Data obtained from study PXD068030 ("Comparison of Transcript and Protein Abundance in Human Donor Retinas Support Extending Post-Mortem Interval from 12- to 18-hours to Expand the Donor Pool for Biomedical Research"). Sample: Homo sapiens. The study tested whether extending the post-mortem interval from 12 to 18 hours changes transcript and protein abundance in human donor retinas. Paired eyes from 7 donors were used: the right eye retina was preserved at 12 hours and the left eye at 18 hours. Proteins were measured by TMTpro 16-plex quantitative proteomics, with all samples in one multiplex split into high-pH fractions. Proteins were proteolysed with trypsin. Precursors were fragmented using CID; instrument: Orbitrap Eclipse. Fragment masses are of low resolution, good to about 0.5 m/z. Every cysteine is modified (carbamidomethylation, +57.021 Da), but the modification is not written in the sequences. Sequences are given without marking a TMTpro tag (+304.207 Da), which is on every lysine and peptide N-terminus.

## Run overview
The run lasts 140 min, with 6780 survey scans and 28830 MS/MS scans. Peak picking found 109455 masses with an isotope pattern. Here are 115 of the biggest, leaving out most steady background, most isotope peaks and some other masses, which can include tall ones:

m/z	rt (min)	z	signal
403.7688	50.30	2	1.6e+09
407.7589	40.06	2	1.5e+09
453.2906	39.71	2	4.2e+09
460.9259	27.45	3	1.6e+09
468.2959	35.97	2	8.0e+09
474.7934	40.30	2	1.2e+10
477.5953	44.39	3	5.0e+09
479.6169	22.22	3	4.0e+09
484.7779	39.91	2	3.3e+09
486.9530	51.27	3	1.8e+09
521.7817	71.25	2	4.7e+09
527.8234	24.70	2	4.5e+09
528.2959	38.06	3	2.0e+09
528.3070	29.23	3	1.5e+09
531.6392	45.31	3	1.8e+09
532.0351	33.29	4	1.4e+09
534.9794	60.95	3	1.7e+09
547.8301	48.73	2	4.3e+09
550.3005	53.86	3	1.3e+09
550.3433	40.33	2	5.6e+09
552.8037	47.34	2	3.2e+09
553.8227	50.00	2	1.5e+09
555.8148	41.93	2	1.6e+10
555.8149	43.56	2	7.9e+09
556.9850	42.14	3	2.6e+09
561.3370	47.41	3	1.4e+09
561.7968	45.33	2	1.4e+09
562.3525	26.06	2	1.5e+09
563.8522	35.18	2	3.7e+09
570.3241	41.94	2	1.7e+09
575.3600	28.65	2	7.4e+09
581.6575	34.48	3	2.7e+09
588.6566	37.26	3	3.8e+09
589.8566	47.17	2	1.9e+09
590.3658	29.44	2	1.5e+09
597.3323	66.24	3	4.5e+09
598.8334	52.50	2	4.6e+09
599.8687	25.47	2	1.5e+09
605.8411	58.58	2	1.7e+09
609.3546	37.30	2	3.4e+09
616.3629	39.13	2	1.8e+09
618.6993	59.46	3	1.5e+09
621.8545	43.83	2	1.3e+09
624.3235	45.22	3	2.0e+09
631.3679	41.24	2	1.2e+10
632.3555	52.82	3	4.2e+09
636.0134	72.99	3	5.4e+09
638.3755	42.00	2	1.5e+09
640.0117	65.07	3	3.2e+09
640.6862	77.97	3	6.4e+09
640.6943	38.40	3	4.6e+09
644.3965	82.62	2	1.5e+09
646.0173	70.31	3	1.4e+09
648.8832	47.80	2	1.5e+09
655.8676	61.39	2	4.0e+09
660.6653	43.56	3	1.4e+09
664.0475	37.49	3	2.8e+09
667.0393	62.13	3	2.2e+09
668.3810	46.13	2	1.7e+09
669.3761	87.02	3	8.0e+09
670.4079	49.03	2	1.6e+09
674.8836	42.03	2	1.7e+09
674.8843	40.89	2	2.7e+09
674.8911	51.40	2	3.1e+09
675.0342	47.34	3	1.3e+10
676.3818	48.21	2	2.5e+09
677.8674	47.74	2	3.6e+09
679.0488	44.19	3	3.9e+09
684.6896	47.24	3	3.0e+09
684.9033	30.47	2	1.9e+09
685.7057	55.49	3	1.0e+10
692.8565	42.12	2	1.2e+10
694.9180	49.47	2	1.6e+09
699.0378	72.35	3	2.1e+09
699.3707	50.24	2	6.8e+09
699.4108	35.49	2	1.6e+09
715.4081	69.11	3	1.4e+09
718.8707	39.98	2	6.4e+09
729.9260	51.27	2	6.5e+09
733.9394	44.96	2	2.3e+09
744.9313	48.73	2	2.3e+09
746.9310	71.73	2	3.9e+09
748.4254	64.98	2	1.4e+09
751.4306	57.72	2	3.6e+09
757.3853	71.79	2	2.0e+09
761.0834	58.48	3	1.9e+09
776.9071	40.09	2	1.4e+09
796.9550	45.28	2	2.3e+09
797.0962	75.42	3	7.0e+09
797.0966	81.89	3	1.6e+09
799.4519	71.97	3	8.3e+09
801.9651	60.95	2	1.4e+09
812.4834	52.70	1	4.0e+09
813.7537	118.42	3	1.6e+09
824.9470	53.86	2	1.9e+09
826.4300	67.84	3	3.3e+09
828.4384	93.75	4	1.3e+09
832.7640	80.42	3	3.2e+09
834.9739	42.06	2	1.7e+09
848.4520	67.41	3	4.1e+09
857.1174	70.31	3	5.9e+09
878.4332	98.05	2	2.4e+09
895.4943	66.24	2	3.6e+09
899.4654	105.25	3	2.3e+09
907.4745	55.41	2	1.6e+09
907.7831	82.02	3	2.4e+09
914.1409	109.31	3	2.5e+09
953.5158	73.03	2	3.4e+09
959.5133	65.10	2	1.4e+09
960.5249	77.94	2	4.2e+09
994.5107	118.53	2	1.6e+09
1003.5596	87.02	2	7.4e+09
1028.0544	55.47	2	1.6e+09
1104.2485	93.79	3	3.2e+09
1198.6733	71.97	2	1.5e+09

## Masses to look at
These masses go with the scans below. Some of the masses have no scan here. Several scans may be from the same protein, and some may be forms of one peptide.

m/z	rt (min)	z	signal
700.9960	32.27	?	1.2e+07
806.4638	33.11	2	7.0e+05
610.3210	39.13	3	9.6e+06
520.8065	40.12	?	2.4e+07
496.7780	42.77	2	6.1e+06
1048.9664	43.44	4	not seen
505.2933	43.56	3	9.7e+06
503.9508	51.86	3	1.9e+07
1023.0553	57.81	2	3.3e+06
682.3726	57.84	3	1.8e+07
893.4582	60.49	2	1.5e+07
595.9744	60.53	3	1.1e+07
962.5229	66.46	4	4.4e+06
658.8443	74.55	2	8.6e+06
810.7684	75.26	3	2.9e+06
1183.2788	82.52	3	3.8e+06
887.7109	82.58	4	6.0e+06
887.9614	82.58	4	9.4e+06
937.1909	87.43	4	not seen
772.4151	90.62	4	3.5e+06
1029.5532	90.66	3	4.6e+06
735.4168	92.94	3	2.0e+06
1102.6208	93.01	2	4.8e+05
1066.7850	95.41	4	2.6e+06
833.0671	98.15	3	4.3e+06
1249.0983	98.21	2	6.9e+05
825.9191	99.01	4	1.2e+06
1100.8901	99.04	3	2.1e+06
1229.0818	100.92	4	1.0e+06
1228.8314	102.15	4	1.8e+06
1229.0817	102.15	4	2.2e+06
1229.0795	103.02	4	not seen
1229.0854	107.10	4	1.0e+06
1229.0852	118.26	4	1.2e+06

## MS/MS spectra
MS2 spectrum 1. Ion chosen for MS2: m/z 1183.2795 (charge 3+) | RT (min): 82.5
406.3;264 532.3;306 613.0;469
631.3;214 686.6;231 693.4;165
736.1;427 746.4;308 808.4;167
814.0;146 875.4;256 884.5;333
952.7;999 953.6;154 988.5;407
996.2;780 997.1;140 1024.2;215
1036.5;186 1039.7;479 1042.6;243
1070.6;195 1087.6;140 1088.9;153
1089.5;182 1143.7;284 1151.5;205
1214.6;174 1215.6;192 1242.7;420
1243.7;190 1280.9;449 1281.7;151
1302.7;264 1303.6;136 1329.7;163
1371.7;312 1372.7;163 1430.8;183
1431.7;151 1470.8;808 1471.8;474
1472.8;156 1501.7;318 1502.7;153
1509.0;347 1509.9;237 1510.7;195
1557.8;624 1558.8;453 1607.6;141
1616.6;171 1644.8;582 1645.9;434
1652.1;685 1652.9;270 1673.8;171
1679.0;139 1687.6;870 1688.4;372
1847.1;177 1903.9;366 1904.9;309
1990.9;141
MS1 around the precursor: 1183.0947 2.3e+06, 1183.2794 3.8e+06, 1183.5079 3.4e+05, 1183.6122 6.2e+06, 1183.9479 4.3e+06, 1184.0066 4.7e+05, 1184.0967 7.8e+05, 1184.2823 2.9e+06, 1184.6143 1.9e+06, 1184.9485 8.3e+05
Match: TPQGPVSATVEVSSPTGFAQSQVLEDVSQAAR
P(correct): 99%
Next best: none
Fragment assignments: b1 (406.3), y5 (532.3), y6 or b3 (631.3), b11²⁺ (686.6), b12²⁺ (736.1), y7 (746.4), y8 (875.4), b6 (884.5), y18²⁺ (952.7), y9 (988.5), y19²⁺ (996.2), b18²⁺ (1024.2), y20²⁺ (1039.7), b8 (1042.6), y10-NH3 (1070.6), y10 (1087.6), y21²⁺ (1089.5), b9 (1143.7), a10 (1214.6), y11 (1215.6), b10 (1242.7), b10 isotope (1243.7), b23²⁺ (1280.9), y12 (1302.7), y12 isotope (1303.6), b11 (1371.7), b11 isotope (1372.7), y13 or y28²⁺ (1430.8), b12 (1470.8), b12 isotope (1471.8), y14 (1501.7), y14 isotope (1502.7), b27²⁺ (1509.0), b13 (1557.8), b13 isotope (1558.8), b29-H2O²⁺ (1607.6), b29²⁺ (1616.6), b14 (1644.8), b14 isotope (1645.9), b30²⁺ (1652.1), b31²⁺ (1687.6), y18 (1903.9), y18 isotope (1904.9), y19 (1990.9)

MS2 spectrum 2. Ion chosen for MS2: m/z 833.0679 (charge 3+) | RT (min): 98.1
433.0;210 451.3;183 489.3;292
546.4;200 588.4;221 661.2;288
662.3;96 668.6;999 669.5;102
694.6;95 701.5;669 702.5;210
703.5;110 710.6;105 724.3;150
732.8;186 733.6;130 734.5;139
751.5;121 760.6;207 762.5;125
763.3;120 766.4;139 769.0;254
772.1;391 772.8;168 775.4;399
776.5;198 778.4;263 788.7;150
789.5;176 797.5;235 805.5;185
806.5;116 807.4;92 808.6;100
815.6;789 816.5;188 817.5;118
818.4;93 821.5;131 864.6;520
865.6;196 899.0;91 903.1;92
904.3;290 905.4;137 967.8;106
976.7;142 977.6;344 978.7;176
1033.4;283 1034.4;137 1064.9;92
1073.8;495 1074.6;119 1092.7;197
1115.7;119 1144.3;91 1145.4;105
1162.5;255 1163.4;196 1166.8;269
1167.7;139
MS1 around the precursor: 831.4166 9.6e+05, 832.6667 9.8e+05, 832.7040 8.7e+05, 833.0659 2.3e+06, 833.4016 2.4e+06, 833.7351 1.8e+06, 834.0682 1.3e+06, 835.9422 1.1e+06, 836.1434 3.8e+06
Match: VALLYLDNEEEENDGHWF
P(correct): 99%
Next best: none
Fragment assignments: y3 (489.3), y4 (546.4), b3 (588.4), y5 (661.2), y5 isotope (662.3), b9²⁺ (668.6), b4 (701.5), b4 isotope (702.5), b10²⁺ (732.8), y6 (775.4), y6 isotope (776.5), b11²⁺ (797.5), b5 (864.6), b5 isotope (865.6), y14²⁺ (899.0), y7 (904.3), y7 isotope (905.4), b14²⁺ (976.7), b6 (977.6), b6 isotope (978.7), y8 (1033.4), y8 isotope (1034.4), b16²⁺ (1073.8), b7 (1092.7), y9 (1162.5), y9 isotope (1163.4), b17²⁺ (1166.8)

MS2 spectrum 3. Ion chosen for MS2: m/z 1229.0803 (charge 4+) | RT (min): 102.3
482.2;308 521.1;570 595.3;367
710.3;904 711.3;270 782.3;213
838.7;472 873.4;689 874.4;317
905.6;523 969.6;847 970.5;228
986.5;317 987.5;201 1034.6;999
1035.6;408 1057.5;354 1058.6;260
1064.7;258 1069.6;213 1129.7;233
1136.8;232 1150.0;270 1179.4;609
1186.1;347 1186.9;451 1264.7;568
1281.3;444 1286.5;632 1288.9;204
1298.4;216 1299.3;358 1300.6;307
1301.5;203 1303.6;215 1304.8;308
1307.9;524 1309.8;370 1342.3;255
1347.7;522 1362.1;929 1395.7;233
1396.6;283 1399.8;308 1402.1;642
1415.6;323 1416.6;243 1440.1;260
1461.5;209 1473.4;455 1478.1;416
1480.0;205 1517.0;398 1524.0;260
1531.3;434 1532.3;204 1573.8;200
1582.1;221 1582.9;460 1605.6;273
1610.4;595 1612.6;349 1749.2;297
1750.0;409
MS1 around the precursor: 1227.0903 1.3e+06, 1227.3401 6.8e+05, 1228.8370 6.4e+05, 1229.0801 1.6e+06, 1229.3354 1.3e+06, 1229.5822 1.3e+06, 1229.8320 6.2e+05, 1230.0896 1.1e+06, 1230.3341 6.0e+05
Match: VSDTVVEPYNATLSIHQLVEN[+0.9840]TDETYCIDN[+0.9840]EALYDICFR
P(correct): 50%
Next best: VSDTVVEPYN[+0.9840]ATLSIHQLVENTDETYCIDN[+0.9840]EALYDICFR (20%); VSDTVVEPYN[+0.9840]ATLSIHQLVEN[+0.9840]TDETYCIDNEALYDICFR (5%)
Fragment assignments for the first candidate: y3 (482.2), y4 (595.3), y5 (710.3), y5 isotope (711.3), y6 (873.4), y6 isotope (874.4), b6 (905.6), y7 (986.5), y7 isotope (987.5), b7 (1034.6), b7 isotope (1035.6), y8 (1057.5), y8 isotope (1058.6), b18²⁺ (1136.8), y18²⁺ (1150.0), b19²⁺ (1186.1), y11 (1416.6), b25²⁺ (1531.3), b26²⁺ (1612.6), b28²⁺ (1749.2)

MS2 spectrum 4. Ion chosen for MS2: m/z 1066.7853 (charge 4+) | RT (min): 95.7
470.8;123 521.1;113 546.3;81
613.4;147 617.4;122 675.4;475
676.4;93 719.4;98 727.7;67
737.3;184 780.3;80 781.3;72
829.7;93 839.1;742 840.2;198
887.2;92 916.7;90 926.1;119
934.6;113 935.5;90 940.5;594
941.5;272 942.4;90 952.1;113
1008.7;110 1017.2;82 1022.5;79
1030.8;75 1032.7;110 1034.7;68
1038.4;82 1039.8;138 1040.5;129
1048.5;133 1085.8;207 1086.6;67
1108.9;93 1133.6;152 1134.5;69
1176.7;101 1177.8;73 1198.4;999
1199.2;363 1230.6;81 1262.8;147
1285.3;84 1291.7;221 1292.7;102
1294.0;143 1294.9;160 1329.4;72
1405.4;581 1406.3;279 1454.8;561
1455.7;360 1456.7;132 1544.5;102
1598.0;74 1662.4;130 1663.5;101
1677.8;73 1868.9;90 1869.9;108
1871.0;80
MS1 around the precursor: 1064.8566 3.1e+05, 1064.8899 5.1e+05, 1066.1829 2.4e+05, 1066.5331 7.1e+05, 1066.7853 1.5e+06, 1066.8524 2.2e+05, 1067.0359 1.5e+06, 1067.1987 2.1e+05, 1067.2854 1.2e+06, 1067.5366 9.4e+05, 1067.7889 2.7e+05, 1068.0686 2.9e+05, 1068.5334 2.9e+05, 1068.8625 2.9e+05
Match: unassigned

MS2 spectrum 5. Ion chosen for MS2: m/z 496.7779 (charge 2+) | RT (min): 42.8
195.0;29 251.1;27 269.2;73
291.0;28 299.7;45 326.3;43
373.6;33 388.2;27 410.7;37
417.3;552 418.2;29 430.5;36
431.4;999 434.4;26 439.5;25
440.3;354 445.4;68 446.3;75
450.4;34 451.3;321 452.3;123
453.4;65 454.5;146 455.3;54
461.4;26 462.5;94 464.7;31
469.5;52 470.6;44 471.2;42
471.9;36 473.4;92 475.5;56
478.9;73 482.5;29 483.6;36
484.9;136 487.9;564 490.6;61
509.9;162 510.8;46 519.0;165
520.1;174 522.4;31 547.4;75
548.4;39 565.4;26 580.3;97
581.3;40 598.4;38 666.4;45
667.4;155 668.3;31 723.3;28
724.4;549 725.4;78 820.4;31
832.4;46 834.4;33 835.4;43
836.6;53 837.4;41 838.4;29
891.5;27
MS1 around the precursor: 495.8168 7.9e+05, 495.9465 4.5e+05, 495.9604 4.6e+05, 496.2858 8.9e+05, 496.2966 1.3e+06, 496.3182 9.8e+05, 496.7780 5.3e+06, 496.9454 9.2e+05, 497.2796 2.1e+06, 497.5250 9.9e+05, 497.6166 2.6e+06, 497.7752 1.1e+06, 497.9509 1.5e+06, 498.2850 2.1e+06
Match: SGAFGHL
P(correct): 85%
Next best: none
Fragment assignments: y2 (269.2), y3 (326.3), b6²⁺ or b2-H2O (431.4), y4 (473.4), parent-H2O²⁺ (487.9), b4 (667.4), b4 isotope (668.3), b5 (724.4), b5 isotope (725.4)

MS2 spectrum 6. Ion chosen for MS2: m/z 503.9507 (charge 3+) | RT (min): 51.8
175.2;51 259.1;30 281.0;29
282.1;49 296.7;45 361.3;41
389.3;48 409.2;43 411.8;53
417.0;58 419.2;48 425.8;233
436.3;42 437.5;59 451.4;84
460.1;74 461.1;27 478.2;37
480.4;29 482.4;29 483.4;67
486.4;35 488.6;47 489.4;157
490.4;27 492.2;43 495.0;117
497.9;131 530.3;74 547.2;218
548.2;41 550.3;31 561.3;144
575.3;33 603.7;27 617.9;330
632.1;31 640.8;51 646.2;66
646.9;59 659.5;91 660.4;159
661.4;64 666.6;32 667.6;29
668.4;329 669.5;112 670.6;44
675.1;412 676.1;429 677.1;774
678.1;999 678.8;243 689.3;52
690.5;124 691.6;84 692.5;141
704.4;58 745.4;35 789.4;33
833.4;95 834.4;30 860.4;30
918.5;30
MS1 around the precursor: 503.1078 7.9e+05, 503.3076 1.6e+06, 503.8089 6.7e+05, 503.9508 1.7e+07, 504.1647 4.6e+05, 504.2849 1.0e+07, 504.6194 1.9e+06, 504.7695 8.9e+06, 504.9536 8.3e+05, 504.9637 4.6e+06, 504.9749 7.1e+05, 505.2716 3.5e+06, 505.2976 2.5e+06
Match: MREELSALTR
P(correct): 99%
Next best: none
Fragment assignments: y1 (175.2), y2-NH3 (259.1), y3 (389.3), b4²⁺ (425.8), b1 (436.3), parent-H2O³⁺ (497.9), y5 (547.2), y5 isotope (548.2), b7²⁺ (561.3), b2-NH3 (575.3), b8²⁺ (617.9), b9-H2O²⁺ (659.5), y6 (660.4), y6 isotope (661.4), b9²⁺ (668.4), b3-NH3 (704.4), y7 (789.4), b4-NH3 (833.4), b4-NH3 isotope (834.4), y8 (918.5)

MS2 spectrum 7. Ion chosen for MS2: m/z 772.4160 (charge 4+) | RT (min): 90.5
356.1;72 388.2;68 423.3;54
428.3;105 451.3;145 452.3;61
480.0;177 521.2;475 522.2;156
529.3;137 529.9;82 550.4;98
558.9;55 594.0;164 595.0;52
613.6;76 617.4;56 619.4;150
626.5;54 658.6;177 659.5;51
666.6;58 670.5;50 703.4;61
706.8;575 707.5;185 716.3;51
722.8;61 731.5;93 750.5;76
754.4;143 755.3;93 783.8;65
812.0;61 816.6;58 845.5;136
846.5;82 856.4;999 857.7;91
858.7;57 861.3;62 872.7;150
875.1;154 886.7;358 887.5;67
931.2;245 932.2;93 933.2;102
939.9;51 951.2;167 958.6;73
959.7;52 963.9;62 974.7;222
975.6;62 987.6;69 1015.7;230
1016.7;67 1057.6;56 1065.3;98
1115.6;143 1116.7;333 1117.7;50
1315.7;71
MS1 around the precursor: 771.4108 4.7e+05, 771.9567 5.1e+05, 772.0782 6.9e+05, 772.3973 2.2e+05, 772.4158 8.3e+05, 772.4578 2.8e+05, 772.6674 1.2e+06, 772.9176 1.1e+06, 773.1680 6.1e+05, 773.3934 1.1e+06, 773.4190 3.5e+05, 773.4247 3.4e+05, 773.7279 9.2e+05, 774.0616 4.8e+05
Match: VVNVEIVEEPVSYVSGEKPEEF
P(correct): 90%
Next best: none
Fragment assignments: b6²⁺ (480.0), y4 (521.2), y4 isotope (522.2), b8²⁺ (594.0), b3 (617.4), b9²⁺ (658.6), b10²⁺ (706.8), b5 (845.5), b5 isotope (846.5), b13-H2O²⁺ (872.7), y13²⁺ (886.7), b14²⁺ (931.2), y14²⁺ (951.2), b6 (958.6), b6 isotope (959.7), b15²⁺ (974.7), y15²⁺ (1015.7), b7 (1057.6), y16²⁺ (1065.3), b9 (1315.7)

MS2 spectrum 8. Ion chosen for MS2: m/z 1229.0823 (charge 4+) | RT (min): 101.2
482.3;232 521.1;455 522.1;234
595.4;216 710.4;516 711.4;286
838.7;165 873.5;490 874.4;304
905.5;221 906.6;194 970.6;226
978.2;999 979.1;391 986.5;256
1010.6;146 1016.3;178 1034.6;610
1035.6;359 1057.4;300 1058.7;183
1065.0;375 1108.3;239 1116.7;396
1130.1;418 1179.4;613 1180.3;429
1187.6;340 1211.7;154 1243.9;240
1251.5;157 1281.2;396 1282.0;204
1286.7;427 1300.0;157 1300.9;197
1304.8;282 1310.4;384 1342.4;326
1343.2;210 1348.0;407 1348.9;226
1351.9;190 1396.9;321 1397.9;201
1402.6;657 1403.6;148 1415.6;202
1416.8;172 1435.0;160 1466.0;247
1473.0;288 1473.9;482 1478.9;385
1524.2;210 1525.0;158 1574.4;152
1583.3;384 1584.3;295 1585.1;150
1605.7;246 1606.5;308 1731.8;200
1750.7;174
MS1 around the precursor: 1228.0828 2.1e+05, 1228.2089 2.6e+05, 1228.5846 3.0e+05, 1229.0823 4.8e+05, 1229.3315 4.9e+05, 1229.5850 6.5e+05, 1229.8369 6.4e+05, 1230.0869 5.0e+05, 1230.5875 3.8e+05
Match: VSDTVVEPYN[+0.9840]ATLSIHQLVEN[+0.9840]TDETYCIDNEALYDICFR
P(correct): 45%
Next best: VSDTVVEPYN[+0.9840]ATLSIHQ[+0.9840]LVENTDETYCIDNEALYDICFR (15%); VSDTVVEPYNATLSIHQLVEN[+0.9840]TDETYCIDNEALYDICFR with an M+1 precursor (10%); VSDTVVEPYNATLSIHQ[+0.9840]LVEN[+0.9840]TDETYCIDNEALYDICFR (10%)
Fragment assignments for the first candidate: y3 (482.3), y4 (595.4), y5 (710.4), y5 isotope (711.4), y6 (873.5), y6 isotope (874.4), b6 (905.5), y7 (986.5), b7 (1034.6), b7 isotope (1035.6), y8 (1057.4), b20²⁺ (1251.5), y11 (1415.6)

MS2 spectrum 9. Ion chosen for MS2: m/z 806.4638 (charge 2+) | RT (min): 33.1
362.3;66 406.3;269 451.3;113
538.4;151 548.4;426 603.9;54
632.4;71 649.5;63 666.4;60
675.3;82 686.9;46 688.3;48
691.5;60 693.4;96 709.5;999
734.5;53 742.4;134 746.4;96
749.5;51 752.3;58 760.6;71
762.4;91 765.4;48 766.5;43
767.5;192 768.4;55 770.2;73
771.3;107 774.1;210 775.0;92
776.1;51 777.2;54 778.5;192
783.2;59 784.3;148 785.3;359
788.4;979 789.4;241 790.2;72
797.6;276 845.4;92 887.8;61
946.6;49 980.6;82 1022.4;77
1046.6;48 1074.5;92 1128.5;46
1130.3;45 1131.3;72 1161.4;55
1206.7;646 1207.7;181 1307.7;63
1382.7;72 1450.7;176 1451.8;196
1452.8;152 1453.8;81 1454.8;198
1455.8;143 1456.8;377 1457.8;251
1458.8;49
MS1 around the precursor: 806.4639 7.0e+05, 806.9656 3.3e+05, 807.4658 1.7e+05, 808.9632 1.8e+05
Match: TPENVTQSK
P(correct): 99%
Next best: none
Fragment assignments: b1 (406.3), y1 (451.3), y2 (538.4), y8²⁺ (603.9), b3 (632.4), y3 (666.4), b4 (746.4), y4-H2O (749.5), y4 (767.5), y4 isotope (768.4), parent-H2O²⁺ (797.6), b5 (845.4), b6 (946.6), y6 (980.6), a7 (1046.6), b7 (1074.5), y8 (1206.7), y8 isotope (1207.7)

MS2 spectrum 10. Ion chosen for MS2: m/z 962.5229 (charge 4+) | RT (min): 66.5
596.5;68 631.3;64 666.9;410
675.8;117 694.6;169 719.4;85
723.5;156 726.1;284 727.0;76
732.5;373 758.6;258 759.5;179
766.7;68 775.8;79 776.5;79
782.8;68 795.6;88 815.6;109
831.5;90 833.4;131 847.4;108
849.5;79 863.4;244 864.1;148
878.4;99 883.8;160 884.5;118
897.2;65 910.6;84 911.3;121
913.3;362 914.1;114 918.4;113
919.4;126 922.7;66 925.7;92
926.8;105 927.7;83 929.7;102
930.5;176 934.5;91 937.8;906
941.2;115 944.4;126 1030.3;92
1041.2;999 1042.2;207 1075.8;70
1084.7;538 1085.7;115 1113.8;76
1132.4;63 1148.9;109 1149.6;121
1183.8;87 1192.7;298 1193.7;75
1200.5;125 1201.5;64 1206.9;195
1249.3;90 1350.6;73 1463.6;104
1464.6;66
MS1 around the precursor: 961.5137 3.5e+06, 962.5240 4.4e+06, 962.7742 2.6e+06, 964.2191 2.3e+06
Match: ETAIQTEDSAISESPEEPLPNLKPKPN
P(correct): 99%
Next best: none
Fragment assignments: y5²⁺ (596.5), y13³⁺ (694.6), b4 (719.4), b11²⁺ (732.5), y8²⁺ (758.6), y15³⁺ (766.7), y16³⁺ (795.6), b13-H2O²⁺ (831.5), y17³⁺ (833.4), b5 (847.4), b14²⁺ (883.8), b6-H2O (930.5), y13²⁺ (1041.2), y14²⁺ (1084.7), y15²⁺ (1149.6), y16²⁺ or b8 (1192.7), y17²⁺ (1249.3), b10 (1350.6), b11 (1463.6), b11 isotope (1464.6)

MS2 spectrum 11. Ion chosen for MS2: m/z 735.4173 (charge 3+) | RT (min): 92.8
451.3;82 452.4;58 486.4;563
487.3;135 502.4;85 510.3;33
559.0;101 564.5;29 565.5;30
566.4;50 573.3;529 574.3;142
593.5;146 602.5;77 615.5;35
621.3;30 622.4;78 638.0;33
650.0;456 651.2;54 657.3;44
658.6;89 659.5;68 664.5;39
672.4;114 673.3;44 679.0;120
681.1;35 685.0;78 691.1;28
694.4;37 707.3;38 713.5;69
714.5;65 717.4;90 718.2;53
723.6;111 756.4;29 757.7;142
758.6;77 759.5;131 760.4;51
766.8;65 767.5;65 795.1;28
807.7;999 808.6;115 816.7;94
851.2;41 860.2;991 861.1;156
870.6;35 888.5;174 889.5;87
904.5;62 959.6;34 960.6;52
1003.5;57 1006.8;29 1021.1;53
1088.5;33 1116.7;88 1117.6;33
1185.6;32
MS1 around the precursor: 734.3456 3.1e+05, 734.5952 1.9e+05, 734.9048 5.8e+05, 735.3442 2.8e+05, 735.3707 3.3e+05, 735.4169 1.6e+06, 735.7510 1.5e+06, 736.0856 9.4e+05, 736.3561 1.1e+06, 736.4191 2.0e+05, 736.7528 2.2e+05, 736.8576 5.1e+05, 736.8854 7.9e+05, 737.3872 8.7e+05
Match: LLEEDVISIESVSPTLR
P(correct): 99%
Next best: none
Fragment assignments: y4 (486.4), y4 isotope (487.3), b6²⁺ (502.4), b7²⁺ (559.0), y5 (573.3), y5 isotope (574.3), b8-H2O²⁺ (593.5), b9-H2O²⁺ (650.0), y6 (672.4), y6 isotope (673.3), b10²⁺ (723.6), y7 (759.5), y7 isotope (760.4), b12-H2O²⁺ (807.7), b12²⁺ (816.7), b13²⁺ (860.2), y8 (888.5), y8 isotope (889.5), b5 (904.5), b6 (1003.5), y10 (1088.5), b7 (1116.7), b7 isotope (1117.6)

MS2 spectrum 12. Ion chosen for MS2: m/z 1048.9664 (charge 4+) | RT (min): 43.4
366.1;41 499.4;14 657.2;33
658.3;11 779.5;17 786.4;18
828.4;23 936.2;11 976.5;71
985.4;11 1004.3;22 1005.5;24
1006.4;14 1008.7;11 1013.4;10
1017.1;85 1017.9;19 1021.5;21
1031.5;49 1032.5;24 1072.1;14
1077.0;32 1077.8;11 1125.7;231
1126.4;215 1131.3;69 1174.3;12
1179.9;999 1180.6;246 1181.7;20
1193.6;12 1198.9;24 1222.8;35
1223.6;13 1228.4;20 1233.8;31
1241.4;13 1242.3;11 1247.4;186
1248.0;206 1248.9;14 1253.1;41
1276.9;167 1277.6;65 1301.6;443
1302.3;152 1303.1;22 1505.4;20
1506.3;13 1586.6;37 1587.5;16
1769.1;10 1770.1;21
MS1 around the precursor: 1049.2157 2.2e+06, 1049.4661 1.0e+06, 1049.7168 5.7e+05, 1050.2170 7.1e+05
Match: no confident match

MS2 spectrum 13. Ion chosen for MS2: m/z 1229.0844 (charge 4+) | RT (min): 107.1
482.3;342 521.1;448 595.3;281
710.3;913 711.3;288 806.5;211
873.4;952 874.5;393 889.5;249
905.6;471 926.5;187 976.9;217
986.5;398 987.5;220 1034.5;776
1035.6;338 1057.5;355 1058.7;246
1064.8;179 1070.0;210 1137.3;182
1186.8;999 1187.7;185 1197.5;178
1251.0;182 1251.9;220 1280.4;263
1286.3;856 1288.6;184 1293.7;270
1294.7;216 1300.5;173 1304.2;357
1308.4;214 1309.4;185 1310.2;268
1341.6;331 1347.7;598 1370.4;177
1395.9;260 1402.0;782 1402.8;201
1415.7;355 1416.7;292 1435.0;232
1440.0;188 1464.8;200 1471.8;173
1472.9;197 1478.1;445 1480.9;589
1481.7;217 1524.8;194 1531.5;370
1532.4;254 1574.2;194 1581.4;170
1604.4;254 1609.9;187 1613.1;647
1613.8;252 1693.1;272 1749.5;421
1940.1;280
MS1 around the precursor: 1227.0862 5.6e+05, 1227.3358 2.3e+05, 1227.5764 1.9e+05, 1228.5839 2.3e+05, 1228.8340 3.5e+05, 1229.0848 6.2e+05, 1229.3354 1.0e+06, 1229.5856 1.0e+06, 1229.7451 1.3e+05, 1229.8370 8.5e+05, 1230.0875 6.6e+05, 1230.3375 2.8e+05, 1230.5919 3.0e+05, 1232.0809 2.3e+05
Match: VSDTVVEPYN[+0.9840]ATLSIHQLVENTDETYCIDNEALYDICFR with an M+1 precursor
P(correct): 55%
Next best: VSDTVVEPYNATLSIHQLVEN[+0.9840]TDETYCIDNEALYDICFR with an M+1 precursor (30%)
Fragment assignments for the first candidate: y3 (482.3), y4 (595.3), y5 (710.3), y5 isotope (711.3), b5 (806.5), y6 (873.4), y6 isotope (874.5), b6 (905.6), y14²⁺ (926.5), y15²⁺ (976.9), y7 (986.5), y7 isotope (987.5), b7 (1034.5), b7 isotope (1035.6), y8 (1057.5), y8 isotope (1058.7), b18²⁺ (1137.3), b19²⁺ (1186.8), b20²⁺ (1251.0), y32³⁺ (1293.7), y10 (1300.5), b21²⁺ (1308.4), y11 (1415.7), y11 isotope (1416.7), b24-H2O²⁺ (1471.8), b24²⁺ or b11 (1480.9), b25²⁺ (1531.5), y26²⁺ (1609.9), b26²⁺ (1613.1), b27²⁺ (1693.1), b28²⁺ (1749.5), y32²⁺ (1940.1)

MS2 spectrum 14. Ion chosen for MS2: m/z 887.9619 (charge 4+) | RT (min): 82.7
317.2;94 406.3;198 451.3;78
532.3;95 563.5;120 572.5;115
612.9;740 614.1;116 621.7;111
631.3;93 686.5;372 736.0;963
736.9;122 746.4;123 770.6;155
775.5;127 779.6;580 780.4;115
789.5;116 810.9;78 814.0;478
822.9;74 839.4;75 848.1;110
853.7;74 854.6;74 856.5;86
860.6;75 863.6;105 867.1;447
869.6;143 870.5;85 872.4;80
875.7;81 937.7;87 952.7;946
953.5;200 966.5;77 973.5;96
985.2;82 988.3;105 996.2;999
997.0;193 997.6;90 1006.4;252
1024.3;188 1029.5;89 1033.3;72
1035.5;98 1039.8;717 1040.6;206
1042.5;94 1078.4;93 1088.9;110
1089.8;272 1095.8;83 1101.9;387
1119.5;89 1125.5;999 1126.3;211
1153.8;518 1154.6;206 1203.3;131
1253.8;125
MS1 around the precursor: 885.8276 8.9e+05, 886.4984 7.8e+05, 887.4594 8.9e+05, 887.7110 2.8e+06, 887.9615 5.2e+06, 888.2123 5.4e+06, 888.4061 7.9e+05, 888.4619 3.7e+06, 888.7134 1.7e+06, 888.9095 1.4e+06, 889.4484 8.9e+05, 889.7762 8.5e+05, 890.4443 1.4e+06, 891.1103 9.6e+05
Match: TPQGPVSATVEVSSPTGFAQSQVLEDVSQAAR with an M+1 precursor
P(correct): 90%
Next best: none
Fragment assignments: y3 (317.2), b1 (406.3), y5 (532.3), y6 or b3 (631.3), b11²⁺ (686.5), b12²⁺ (736.0), y7 (746.4), b13²⁺ (779.6), b14²⁺ (822.9), y16²⁺ (853.7), a6 (856.5), y8 (875.7), y18²⁺ (952.7), y9 (988.3), y19²⁺ (996.2), b18²⁺ (1024.3), y20²⁺ (1039.8), b8 (1042.5), y21²⁺ (1088.9), y22²⁺ (1153.8), y23²⁺ (1203.3), y24²⁺ (1253.8)

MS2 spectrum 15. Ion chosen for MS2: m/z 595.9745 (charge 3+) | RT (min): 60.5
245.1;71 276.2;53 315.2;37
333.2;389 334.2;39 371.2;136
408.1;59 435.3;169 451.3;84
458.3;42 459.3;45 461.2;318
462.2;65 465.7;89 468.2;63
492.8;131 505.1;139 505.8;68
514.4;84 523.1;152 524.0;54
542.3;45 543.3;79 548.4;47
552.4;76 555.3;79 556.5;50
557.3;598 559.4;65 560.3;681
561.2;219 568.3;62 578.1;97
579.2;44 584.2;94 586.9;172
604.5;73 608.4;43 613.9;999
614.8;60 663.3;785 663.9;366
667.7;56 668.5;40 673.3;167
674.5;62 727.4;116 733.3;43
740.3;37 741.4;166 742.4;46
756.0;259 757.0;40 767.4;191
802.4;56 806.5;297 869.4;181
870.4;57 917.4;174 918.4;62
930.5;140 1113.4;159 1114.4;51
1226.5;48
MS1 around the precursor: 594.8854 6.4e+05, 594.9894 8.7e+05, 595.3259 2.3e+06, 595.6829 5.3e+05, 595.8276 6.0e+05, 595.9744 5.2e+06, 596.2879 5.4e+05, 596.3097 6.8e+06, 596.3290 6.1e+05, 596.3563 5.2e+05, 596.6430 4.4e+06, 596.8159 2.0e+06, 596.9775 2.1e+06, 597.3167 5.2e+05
Match: YSWQDEIVQGTR
P(correct): 99%
Next best: none
Fragment assignments: y2 (276.2), y3-H2O (315.2), y3 (333.2), b3²⁺ (371.2), b4²⁺ (435.3), y8²⁺ (459.3), y4 (461.2), y4 isotope (462.2), b1 (468.2), b5²⁺ (492.8), y9-H2O²⁺ (514.4), y9²⁺ (523.1), y5-H2O (542.3), y5-NH3 (543.3), b2 (555.3), b6²⁺ (557.3), y5 (560.3), y5 isotope (561.2), b7²⁺ (613.9), b8²⁺ (663.3), y6 (673.3), y6 isotope (674.5), b9²⁺ (727.4), b3 (741.4), b3 isotope (742.4), b10²⁺ (756.0), y7 (802.4), b11²⁺ (806.5), b4 (869.4), b4 isotope (870.4), y8 (917.4), y8 isotope (918.4), b6 (1113.4), b6 isotope (1114.4), b7 (1226.5)

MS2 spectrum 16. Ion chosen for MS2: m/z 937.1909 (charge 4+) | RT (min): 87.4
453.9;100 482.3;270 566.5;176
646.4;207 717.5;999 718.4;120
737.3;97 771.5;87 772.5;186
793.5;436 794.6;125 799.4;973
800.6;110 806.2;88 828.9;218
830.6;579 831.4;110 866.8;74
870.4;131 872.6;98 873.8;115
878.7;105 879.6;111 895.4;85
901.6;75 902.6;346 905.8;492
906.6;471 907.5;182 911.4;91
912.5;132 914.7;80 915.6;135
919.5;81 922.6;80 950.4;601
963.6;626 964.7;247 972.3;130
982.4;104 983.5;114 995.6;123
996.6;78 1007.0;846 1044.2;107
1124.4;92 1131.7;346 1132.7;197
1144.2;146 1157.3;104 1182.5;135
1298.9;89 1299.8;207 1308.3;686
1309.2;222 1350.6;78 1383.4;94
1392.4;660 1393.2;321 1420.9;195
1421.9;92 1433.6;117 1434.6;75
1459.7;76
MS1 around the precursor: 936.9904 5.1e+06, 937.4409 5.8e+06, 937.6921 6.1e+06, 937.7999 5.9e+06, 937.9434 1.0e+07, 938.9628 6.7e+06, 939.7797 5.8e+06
Match: EVIFLGPAPACPEAWGSPEPGPAESSADMDGSGR
P(correct): 90%
Next best: none
Fragment assignments: b3 (646.4), y15²⁺ (717.5), y7 (737.3), b4 (793.5), b4 isotope (794.6), y17²⁺ (830.6), y18²⁺ (873.8), y9 (895.4), y19²⁺ (902.6), b6 (963.6), b6 isotope (964.7), y10 (982.4), y20²⁺ (995.6), b17²⁺ (1044.2), b8 (1131.7), b8 isotope (1132.7), y23²⁺ (1144.2), b19²⁺ (1157.3), y12 (1182.5), b10 (1299.8), y26²⁺ (1308.3), y28²⁺ (1392.4), y29²⁺ (1420.9), y15 (1433.6), y15 isotope (1434.6), b11 (1459.7)

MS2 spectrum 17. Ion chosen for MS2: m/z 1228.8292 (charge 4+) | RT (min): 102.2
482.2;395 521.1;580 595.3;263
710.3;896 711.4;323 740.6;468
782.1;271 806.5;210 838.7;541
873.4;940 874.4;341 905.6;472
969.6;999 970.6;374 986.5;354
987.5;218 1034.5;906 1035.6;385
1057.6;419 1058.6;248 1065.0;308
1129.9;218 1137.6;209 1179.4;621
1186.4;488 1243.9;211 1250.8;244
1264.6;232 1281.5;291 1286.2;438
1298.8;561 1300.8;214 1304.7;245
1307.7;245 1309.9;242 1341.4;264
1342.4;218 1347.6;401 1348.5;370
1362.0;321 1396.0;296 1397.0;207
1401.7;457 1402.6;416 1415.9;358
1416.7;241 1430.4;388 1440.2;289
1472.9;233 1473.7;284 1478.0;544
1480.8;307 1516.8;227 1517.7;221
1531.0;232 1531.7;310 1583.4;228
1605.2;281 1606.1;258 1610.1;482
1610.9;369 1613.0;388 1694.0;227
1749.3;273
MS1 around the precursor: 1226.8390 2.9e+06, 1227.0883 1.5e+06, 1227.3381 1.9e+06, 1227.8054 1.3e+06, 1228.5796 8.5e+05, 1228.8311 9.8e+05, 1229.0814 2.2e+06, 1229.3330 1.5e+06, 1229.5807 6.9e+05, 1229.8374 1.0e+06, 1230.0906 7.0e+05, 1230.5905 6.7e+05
Match: VSDTVVEPYNATLSIHQLVEN[+0.9840]TDETYCIDNEALYDICFR
P(correct): 40%
Next best: VSDTVVEPYNATLSIHQLVENTDETYCIDN[+0.9840]EALYDICFR (25%); VSDTVVEPYN[+0.9840]ATLSIHQLVENTDETYCIDNEALYDICFR (10%); VSDTVVEPYNATLSIHQ[+0.9840]LVENTDETYCIDNEALYDICFR (5%)
Fragment assignments for the first candidate: y3 (482.2), y4 (595.3), y5 (710.3), y5 isotope (711.4), b5 (806.5), y6 (873.4), y6 isotope (874.4), b6 (905.6), y7 (986.5), y7 isotope (987.5), b7 (1034.5), b7 isotope (1035.6), y8 (1057.6), y8 isotope (1058.6), b19²⁺ or y9 (1186.4), b20²⁺ (1250.8), b24²⁺ (1480.8), b25²⁺ (1531.7), y26²⁺ (1610.1), b26²⁺ (1613.0), b13 (1694.0), b28²⁺ (1749.3)

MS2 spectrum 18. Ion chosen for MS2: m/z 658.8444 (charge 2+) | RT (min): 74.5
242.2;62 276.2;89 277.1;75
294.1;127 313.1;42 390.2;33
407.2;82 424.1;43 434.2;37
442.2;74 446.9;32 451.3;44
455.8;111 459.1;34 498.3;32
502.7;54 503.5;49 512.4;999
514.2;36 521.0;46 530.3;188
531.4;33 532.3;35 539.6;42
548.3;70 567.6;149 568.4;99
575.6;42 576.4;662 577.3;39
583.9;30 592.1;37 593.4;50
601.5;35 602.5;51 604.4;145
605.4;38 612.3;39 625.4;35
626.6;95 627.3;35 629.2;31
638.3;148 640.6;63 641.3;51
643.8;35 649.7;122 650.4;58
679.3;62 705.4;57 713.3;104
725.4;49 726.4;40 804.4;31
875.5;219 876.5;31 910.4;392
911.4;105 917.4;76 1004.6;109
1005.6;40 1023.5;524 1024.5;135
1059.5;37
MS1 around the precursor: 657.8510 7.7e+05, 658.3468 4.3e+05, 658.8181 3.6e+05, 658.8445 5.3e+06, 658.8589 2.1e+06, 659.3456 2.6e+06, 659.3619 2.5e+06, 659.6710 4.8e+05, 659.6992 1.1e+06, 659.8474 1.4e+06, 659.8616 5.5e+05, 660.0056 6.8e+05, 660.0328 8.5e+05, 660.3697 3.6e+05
Match: EGFSGQIQF
P(correct): 99%
Next best: none
Fragment assignments: y2-H2O (276.2), y2 (294.1), y3-NH3 (390.2), y3 (407.2), b1 (434.2), b3 (638.3), parent-H2O²⁺ (649.7), y6 (679.3), b4 (725.4), b6 (910.4), b6 isotope (911.4), b7 (1023.5), b7 isotope (1024.5)

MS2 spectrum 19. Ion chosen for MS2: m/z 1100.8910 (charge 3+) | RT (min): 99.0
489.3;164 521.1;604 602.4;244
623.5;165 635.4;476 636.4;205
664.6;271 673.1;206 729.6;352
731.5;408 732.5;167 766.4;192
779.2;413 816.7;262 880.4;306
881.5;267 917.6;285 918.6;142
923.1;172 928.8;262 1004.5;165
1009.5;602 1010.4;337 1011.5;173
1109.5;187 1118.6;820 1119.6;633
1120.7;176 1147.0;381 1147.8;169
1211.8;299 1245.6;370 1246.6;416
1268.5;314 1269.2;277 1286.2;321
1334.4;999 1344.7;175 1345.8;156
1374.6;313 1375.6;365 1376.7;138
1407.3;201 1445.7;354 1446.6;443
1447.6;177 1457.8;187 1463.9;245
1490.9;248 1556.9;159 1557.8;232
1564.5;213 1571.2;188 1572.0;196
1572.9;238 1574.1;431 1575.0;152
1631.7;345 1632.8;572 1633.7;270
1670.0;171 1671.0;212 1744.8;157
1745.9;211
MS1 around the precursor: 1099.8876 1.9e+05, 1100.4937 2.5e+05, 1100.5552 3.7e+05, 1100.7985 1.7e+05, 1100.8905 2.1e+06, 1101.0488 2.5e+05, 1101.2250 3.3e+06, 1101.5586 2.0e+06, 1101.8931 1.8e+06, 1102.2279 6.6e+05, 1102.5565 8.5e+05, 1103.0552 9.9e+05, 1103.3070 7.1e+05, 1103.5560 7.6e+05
Match: ALLEGESNPEIVIWAEHVENMPSEFR
P(correct): 99%
Next best: none
Fragment assignments: b2 (489.3), b3 (602.4), y10²⁺ (623.5), y5 (635.4), y5 isotope (636.4), b4 (731.5), b4 isotope (732.5), y6 (766.4), b12²⁺ (779.2), y13²⁺ (816.7), y7 (880.4), b6 (917.6), b6 isotope (918.6), b14²⁺ (928.8), b7 (1004.5), y8 (1009.5), y8 isotope (1010.4), b8 (1118.6), b8 isotope (1119.6), b18²⁺ (1147.0), y10 (1245.6), b20²⁺ (1268.5), b10 (1344.7), b10 isotope (1345.8), y11 (1374.6), y12 (1445.7), b11 (1457.8), b12 (1556.9), y13 (1631.7), b13 (1670.0), b13 isotope (1671.0), y14 (1744.8), y14 isotope (1745.9)

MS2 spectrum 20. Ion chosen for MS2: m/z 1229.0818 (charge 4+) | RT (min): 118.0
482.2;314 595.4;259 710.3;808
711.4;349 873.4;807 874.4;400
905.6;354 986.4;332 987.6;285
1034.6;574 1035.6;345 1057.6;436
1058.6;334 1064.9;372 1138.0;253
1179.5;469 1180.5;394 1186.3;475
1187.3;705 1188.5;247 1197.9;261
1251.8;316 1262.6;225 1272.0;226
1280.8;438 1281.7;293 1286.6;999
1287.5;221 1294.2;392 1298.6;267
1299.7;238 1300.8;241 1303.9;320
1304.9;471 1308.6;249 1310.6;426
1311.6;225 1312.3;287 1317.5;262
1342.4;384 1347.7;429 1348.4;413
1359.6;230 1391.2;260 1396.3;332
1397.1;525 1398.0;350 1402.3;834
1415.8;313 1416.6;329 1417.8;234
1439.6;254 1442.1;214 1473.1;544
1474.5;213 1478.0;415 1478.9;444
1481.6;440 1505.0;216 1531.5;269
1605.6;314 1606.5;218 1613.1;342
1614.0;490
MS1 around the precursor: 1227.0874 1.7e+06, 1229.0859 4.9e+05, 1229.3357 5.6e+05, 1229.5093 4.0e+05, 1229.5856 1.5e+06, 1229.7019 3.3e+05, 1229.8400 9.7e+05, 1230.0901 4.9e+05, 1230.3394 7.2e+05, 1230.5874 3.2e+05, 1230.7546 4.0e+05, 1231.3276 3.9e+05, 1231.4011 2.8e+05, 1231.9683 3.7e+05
Match: VSDTVVEPYN[+0.9840]ATLSIHQLVEN[+0.9840]TDETYCIDNEALYDICFR
P(correct): 35%
Next best: VSDTVVEPYN[+0.9840]ATLSIHQ[+0.9840]LVENTDETYCIDNEALYDICFR (25%); VSDTVVEPYNATLSIHQLVEN[+0.9840]TDETYCIDN[+0.9840]EALYDICFR (10%); VSDTVVEPYNATLSIHQ[+0.9840]LVEN[+0.9840]TDETYCIDNEALYDICFR (10%)
Fragment assignments for the first candidate: y3 (482.2), y4 (595.4), y5 (710.3), y5 isotope (711.4), y6 (873.4), y6 isotope (874.4), b6 (905.6), y7 (986.4), b7 (1034.6), b7 isotope (1035.6), y8 (1057.6), y8 isotope (1058.6), y20-H2O²⁺ (1262.6), y32³⁺ (1294.2), b21²⁺ (1308.6), y21-H2O²⁺ (1312.3), b22²⁺ (1359.6), y11 (1415.8), b23²⁺ (1416.6), y23²⁺ (1442.1), b24²⁺ (1481.6), b26²⁺ (1613.1)

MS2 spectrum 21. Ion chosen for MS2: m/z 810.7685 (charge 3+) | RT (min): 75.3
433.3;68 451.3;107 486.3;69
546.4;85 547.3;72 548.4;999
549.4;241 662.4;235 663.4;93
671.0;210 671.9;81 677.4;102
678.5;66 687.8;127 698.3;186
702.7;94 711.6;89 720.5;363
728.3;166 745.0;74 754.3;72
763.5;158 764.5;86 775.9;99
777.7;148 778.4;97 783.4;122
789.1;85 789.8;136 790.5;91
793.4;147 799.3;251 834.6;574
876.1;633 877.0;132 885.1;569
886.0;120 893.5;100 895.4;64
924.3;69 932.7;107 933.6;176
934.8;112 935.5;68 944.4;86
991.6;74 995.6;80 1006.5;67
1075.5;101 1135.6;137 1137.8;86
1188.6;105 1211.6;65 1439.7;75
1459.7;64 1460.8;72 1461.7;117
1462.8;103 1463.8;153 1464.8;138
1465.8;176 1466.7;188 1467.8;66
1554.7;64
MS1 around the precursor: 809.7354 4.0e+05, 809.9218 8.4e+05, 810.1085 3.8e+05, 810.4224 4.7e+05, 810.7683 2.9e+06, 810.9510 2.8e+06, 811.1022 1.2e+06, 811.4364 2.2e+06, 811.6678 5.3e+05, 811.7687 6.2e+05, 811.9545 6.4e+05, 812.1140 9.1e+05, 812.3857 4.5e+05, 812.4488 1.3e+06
Match: ILADYDSEEVDLTNPK
P(correct): 99%
Next best: none
Fragment assignments: y1-H2O (433.3), y1 (451.3), y2 (548.4), y2 isotope (549.4), y3 (662.4), y3 isotope (663.4), b9²⁺ (671.0), b10²⁺ (720.5), y4 (763.5), y4 isotope (764.5), y11²⁺ (775.9), b12²⁺ (834.6), b13-H2O²⁺ (876.1), b13²⁺ (885.1), y6 (991.6), b6 (995.6), b8 (1211.6), b10 (1439.7), b11 (1554.7)

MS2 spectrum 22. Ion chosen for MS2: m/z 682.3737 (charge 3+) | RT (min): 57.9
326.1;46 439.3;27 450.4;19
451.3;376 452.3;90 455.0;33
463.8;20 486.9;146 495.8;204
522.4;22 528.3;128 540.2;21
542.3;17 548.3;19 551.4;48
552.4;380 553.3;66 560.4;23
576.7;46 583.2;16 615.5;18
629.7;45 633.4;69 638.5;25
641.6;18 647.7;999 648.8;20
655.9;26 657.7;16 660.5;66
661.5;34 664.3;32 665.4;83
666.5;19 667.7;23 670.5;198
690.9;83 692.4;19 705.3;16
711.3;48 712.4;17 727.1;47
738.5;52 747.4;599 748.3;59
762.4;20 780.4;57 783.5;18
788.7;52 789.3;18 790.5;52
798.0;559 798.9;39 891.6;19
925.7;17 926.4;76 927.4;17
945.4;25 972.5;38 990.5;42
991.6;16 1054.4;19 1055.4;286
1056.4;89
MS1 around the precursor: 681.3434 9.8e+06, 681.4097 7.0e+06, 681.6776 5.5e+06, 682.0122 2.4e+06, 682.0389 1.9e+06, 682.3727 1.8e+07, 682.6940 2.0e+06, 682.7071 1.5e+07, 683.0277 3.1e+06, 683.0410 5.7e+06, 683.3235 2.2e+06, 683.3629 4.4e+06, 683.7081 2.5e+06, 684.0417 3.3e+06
Match: DYQSQEPLDLTK
P(correct): 99%
Next best: none
Fragment assignments: y1 (451.3), y1 isotope (452.3), y6-H2O²⁺ (486.9), y6²⁺ (495.8), b6²⁺ (528.3), y2 (552.4), y2 isotope (553.3), y7²⁺ (560.4), b7²⁺ (576.7), b8²⁺ (633.4), y3 (665.4), y3 isotope (666.5), b9²⁺ (690.9), b3 (711.3), b3 isotope (712.4), b10²⁺ (747.4), y4-H2O (762.4), y4 (780.4), b11²⁺ (798.0), b5 (926.4), b5 isotope (927.4), y6-H2O (972.5), y6 (990.5), y6 isotope (991.6), b6 (1055.4), b6 isotope (1056.4)

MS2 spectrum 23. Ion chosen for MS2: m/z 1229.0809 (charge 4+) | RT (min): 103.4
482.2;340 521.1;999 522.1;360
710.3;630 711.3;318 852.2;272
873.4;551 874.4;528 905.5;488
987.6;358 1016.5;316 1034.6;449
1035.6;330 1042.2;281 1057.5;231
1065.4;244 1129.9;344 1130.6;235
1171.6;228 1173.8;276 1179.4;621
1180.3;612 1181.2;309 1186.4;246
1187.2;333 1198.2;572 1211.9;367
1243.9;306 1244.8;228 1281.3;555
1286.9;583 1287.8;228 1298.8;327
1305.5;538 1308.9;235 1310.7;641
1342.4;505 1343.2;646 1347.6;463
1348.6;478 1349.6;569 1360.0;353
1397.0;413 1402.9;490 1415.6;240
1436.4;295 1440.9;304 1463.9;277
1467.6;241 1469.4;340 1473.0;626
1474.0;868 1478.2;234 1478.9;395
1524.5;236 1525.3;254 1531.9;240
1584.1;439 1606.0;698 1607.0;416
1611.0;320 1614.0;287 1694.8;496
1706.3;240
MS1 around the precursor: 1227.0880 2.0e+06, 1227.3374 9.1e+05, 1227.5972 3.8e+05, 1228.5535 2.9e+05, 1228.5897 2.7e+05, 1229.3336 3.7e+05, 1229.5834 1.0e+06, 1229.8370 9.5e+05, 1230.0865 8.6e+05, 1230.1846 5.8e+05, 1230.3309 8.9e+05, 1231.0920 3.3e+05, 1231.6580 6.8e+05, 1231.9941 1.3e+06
Match: VSDTVVEPYN[+0.9840]ATLSIHQLVEN[+0.9840]TDETYCIDNEALYDICFR
P(correct): 50%
Next best: VSDTVVEPYN[+0.9840]ATLSIHQ[+0.9840]LVENTDETYCIDNEALYDICFR (20%); VSDTVVEPYN[+0.9840]ATLSIHQLVENTDETYCIDN[+0.9840]EALYDICFR (5%)
Fragment assignments for the first candidate: y3 (482.2), y5 (710.3), y5 isotope (711.3), y6 (873.4), b6 (905.5), b7 (1034.6), b7 isotope (1035.6), y8 (1057.5), y9 or b19²⁺ (1186.4), b21²⁺ (1308.9), y11 (1415.6), b25²⁺ (1531.9), b13 (1694.8)

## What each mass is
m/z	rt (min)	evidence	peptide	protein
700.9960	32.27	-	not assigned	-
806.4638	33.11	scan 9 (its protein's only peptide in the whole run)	TPENVTQSK	LYST (rests on one peptide)
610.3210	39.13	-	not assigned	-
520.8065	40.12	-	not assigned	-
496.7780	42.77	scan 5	SGAFGHL	TUBB3
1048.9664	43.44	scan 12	not assigned	-
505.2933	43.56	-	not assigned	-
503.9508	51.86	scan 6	MREELSALTR	SYNM
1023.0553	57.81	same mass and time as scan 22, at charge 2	DYQSQEPLDLTK	COBLL1
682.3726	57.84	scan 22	DYQSQEPLDLTK	COBLL1
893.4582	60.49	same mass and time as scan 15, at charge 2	YSWQDEIVQGTR	SYNM
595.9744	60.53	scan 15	YSWQDEIVQGTR	SYNM
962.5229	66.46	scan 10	ETAIQTEDSAISESPEEPLPNLKPKPN	COBLL1
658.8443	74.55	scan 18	EGFSGQIQF	SYNM
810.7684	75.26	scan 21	ILADYDSEEVDLTNPK	WDFY3
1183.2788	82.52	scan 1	TPQGPVSATVEVSSPTGFAQSQVLEDVSQAAR	SYNM
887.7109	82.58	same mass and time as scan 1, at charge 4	TPQGPVSATVEVSSPTGFAQSQVLEDVSQAAR	SYNM
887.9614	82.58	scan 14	TPQGPVSATVEVSSPTGFAQSQVLEDVSQAAR with an M+1 precursor	SYNM
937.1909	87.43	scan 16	EVIFLGPAPACPEAWGSPEPGPAESSADMDGSGR	SYNM
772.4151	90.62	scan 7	VVNVEIVEEPVSYVSGEKPEEF	SYNM
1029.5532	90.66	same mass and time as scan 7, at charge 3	VVNVEIVEEPVSYVSGEKPEEF	SYNM
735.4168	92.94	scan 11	LLEEDVISIESVSPTLR	WDFY3
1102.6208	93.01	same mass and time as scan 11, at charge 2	LLEEDVISIESVSPTLR	WDFY3
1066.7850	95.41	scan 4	not assigned	-
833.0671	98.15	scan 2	VALLYLDNEEEENDGHWF	SYNM
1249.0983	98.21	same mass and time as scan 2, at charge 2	VALLYLDNEEEENDGHWF	SYNM
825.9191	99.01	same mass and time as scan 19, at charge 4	ALLEGESNPEIVIWAEHVENMPSEFR	SYNM
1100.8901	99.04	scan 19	ALLEGESNPEIVIWAEHVENMPSEFR	SYNM
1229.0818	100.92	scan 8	VSDTVVEPYN[+0.9840]ATLSIHQLVEN[+0.9840]TDETYCIDNEALYDICFR (only a guess)	TUBB3, if the peptide is right
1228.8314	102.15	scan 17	VSDTVVEPYNATLSIHQLVEN[+0.9840]TDETYCIDNEALYDICFR (only a guess)	TUBB3, if the peptide is right
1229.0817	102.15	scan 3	VSDTVVEPYNATLSIHQLVEN[+0.9840]TDETYCIDN[+0.9840]EALYDICFR (uncertain)	TUBB3, if the peptide is right
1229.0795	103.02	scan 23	VSDTVVEPYN[+0.9840]ATLSIHQLVEN[+0.9840]TDETYCIDNEALYDICFR (uncertain)	TUBB3, if the peptide is right
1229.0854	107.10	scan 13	VSDTVVEPYN[+0.9840]ATLSIHQLVENTDETYCIDNEALYDICFR with an M+1 precursor (uncertain)	TUBB3
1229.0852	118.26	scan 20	VSDTVVEPYN[+0.9840]ATLSIHQLVEN[+0.9840]TDETYCIDNEALYDICFR (site uncertain)	TUBB3

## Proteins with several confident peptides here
- Scans 1, 2, 6, 7, 14, 15, 16, 18 and 19: 8 peptides of Synemin (SYNM, O15061). These scans cover residues 313-338, 743-764, 863-874, 964-973, 1094-1125, 1186-1219, 1271-1279 and 1548-1565 of its 1565 residues.
- Scans 5, 13 and 20: 2 peptides of Tubulin beta-3 chain (TUBB3, Q13509). These scans cover residues 78-84 and 175-213 of its 450 residues. Scans 3, 8, 17 and 23 may belong here too.
- Scans 10 and 22: 2 peptides of Cordon-bleu protein-like 1 (COBLL1, Q53SF7). These scans cover residues 192-203 and 775-801 of its 1128 residues.
- Scans 11 and 21: 2 peptides of WD repeat and FYVE domain-containing protein 3 (WDFY3, Q8IZQ1). These scans cover residues 747-763 and 2732-2747 of its 3526 residues.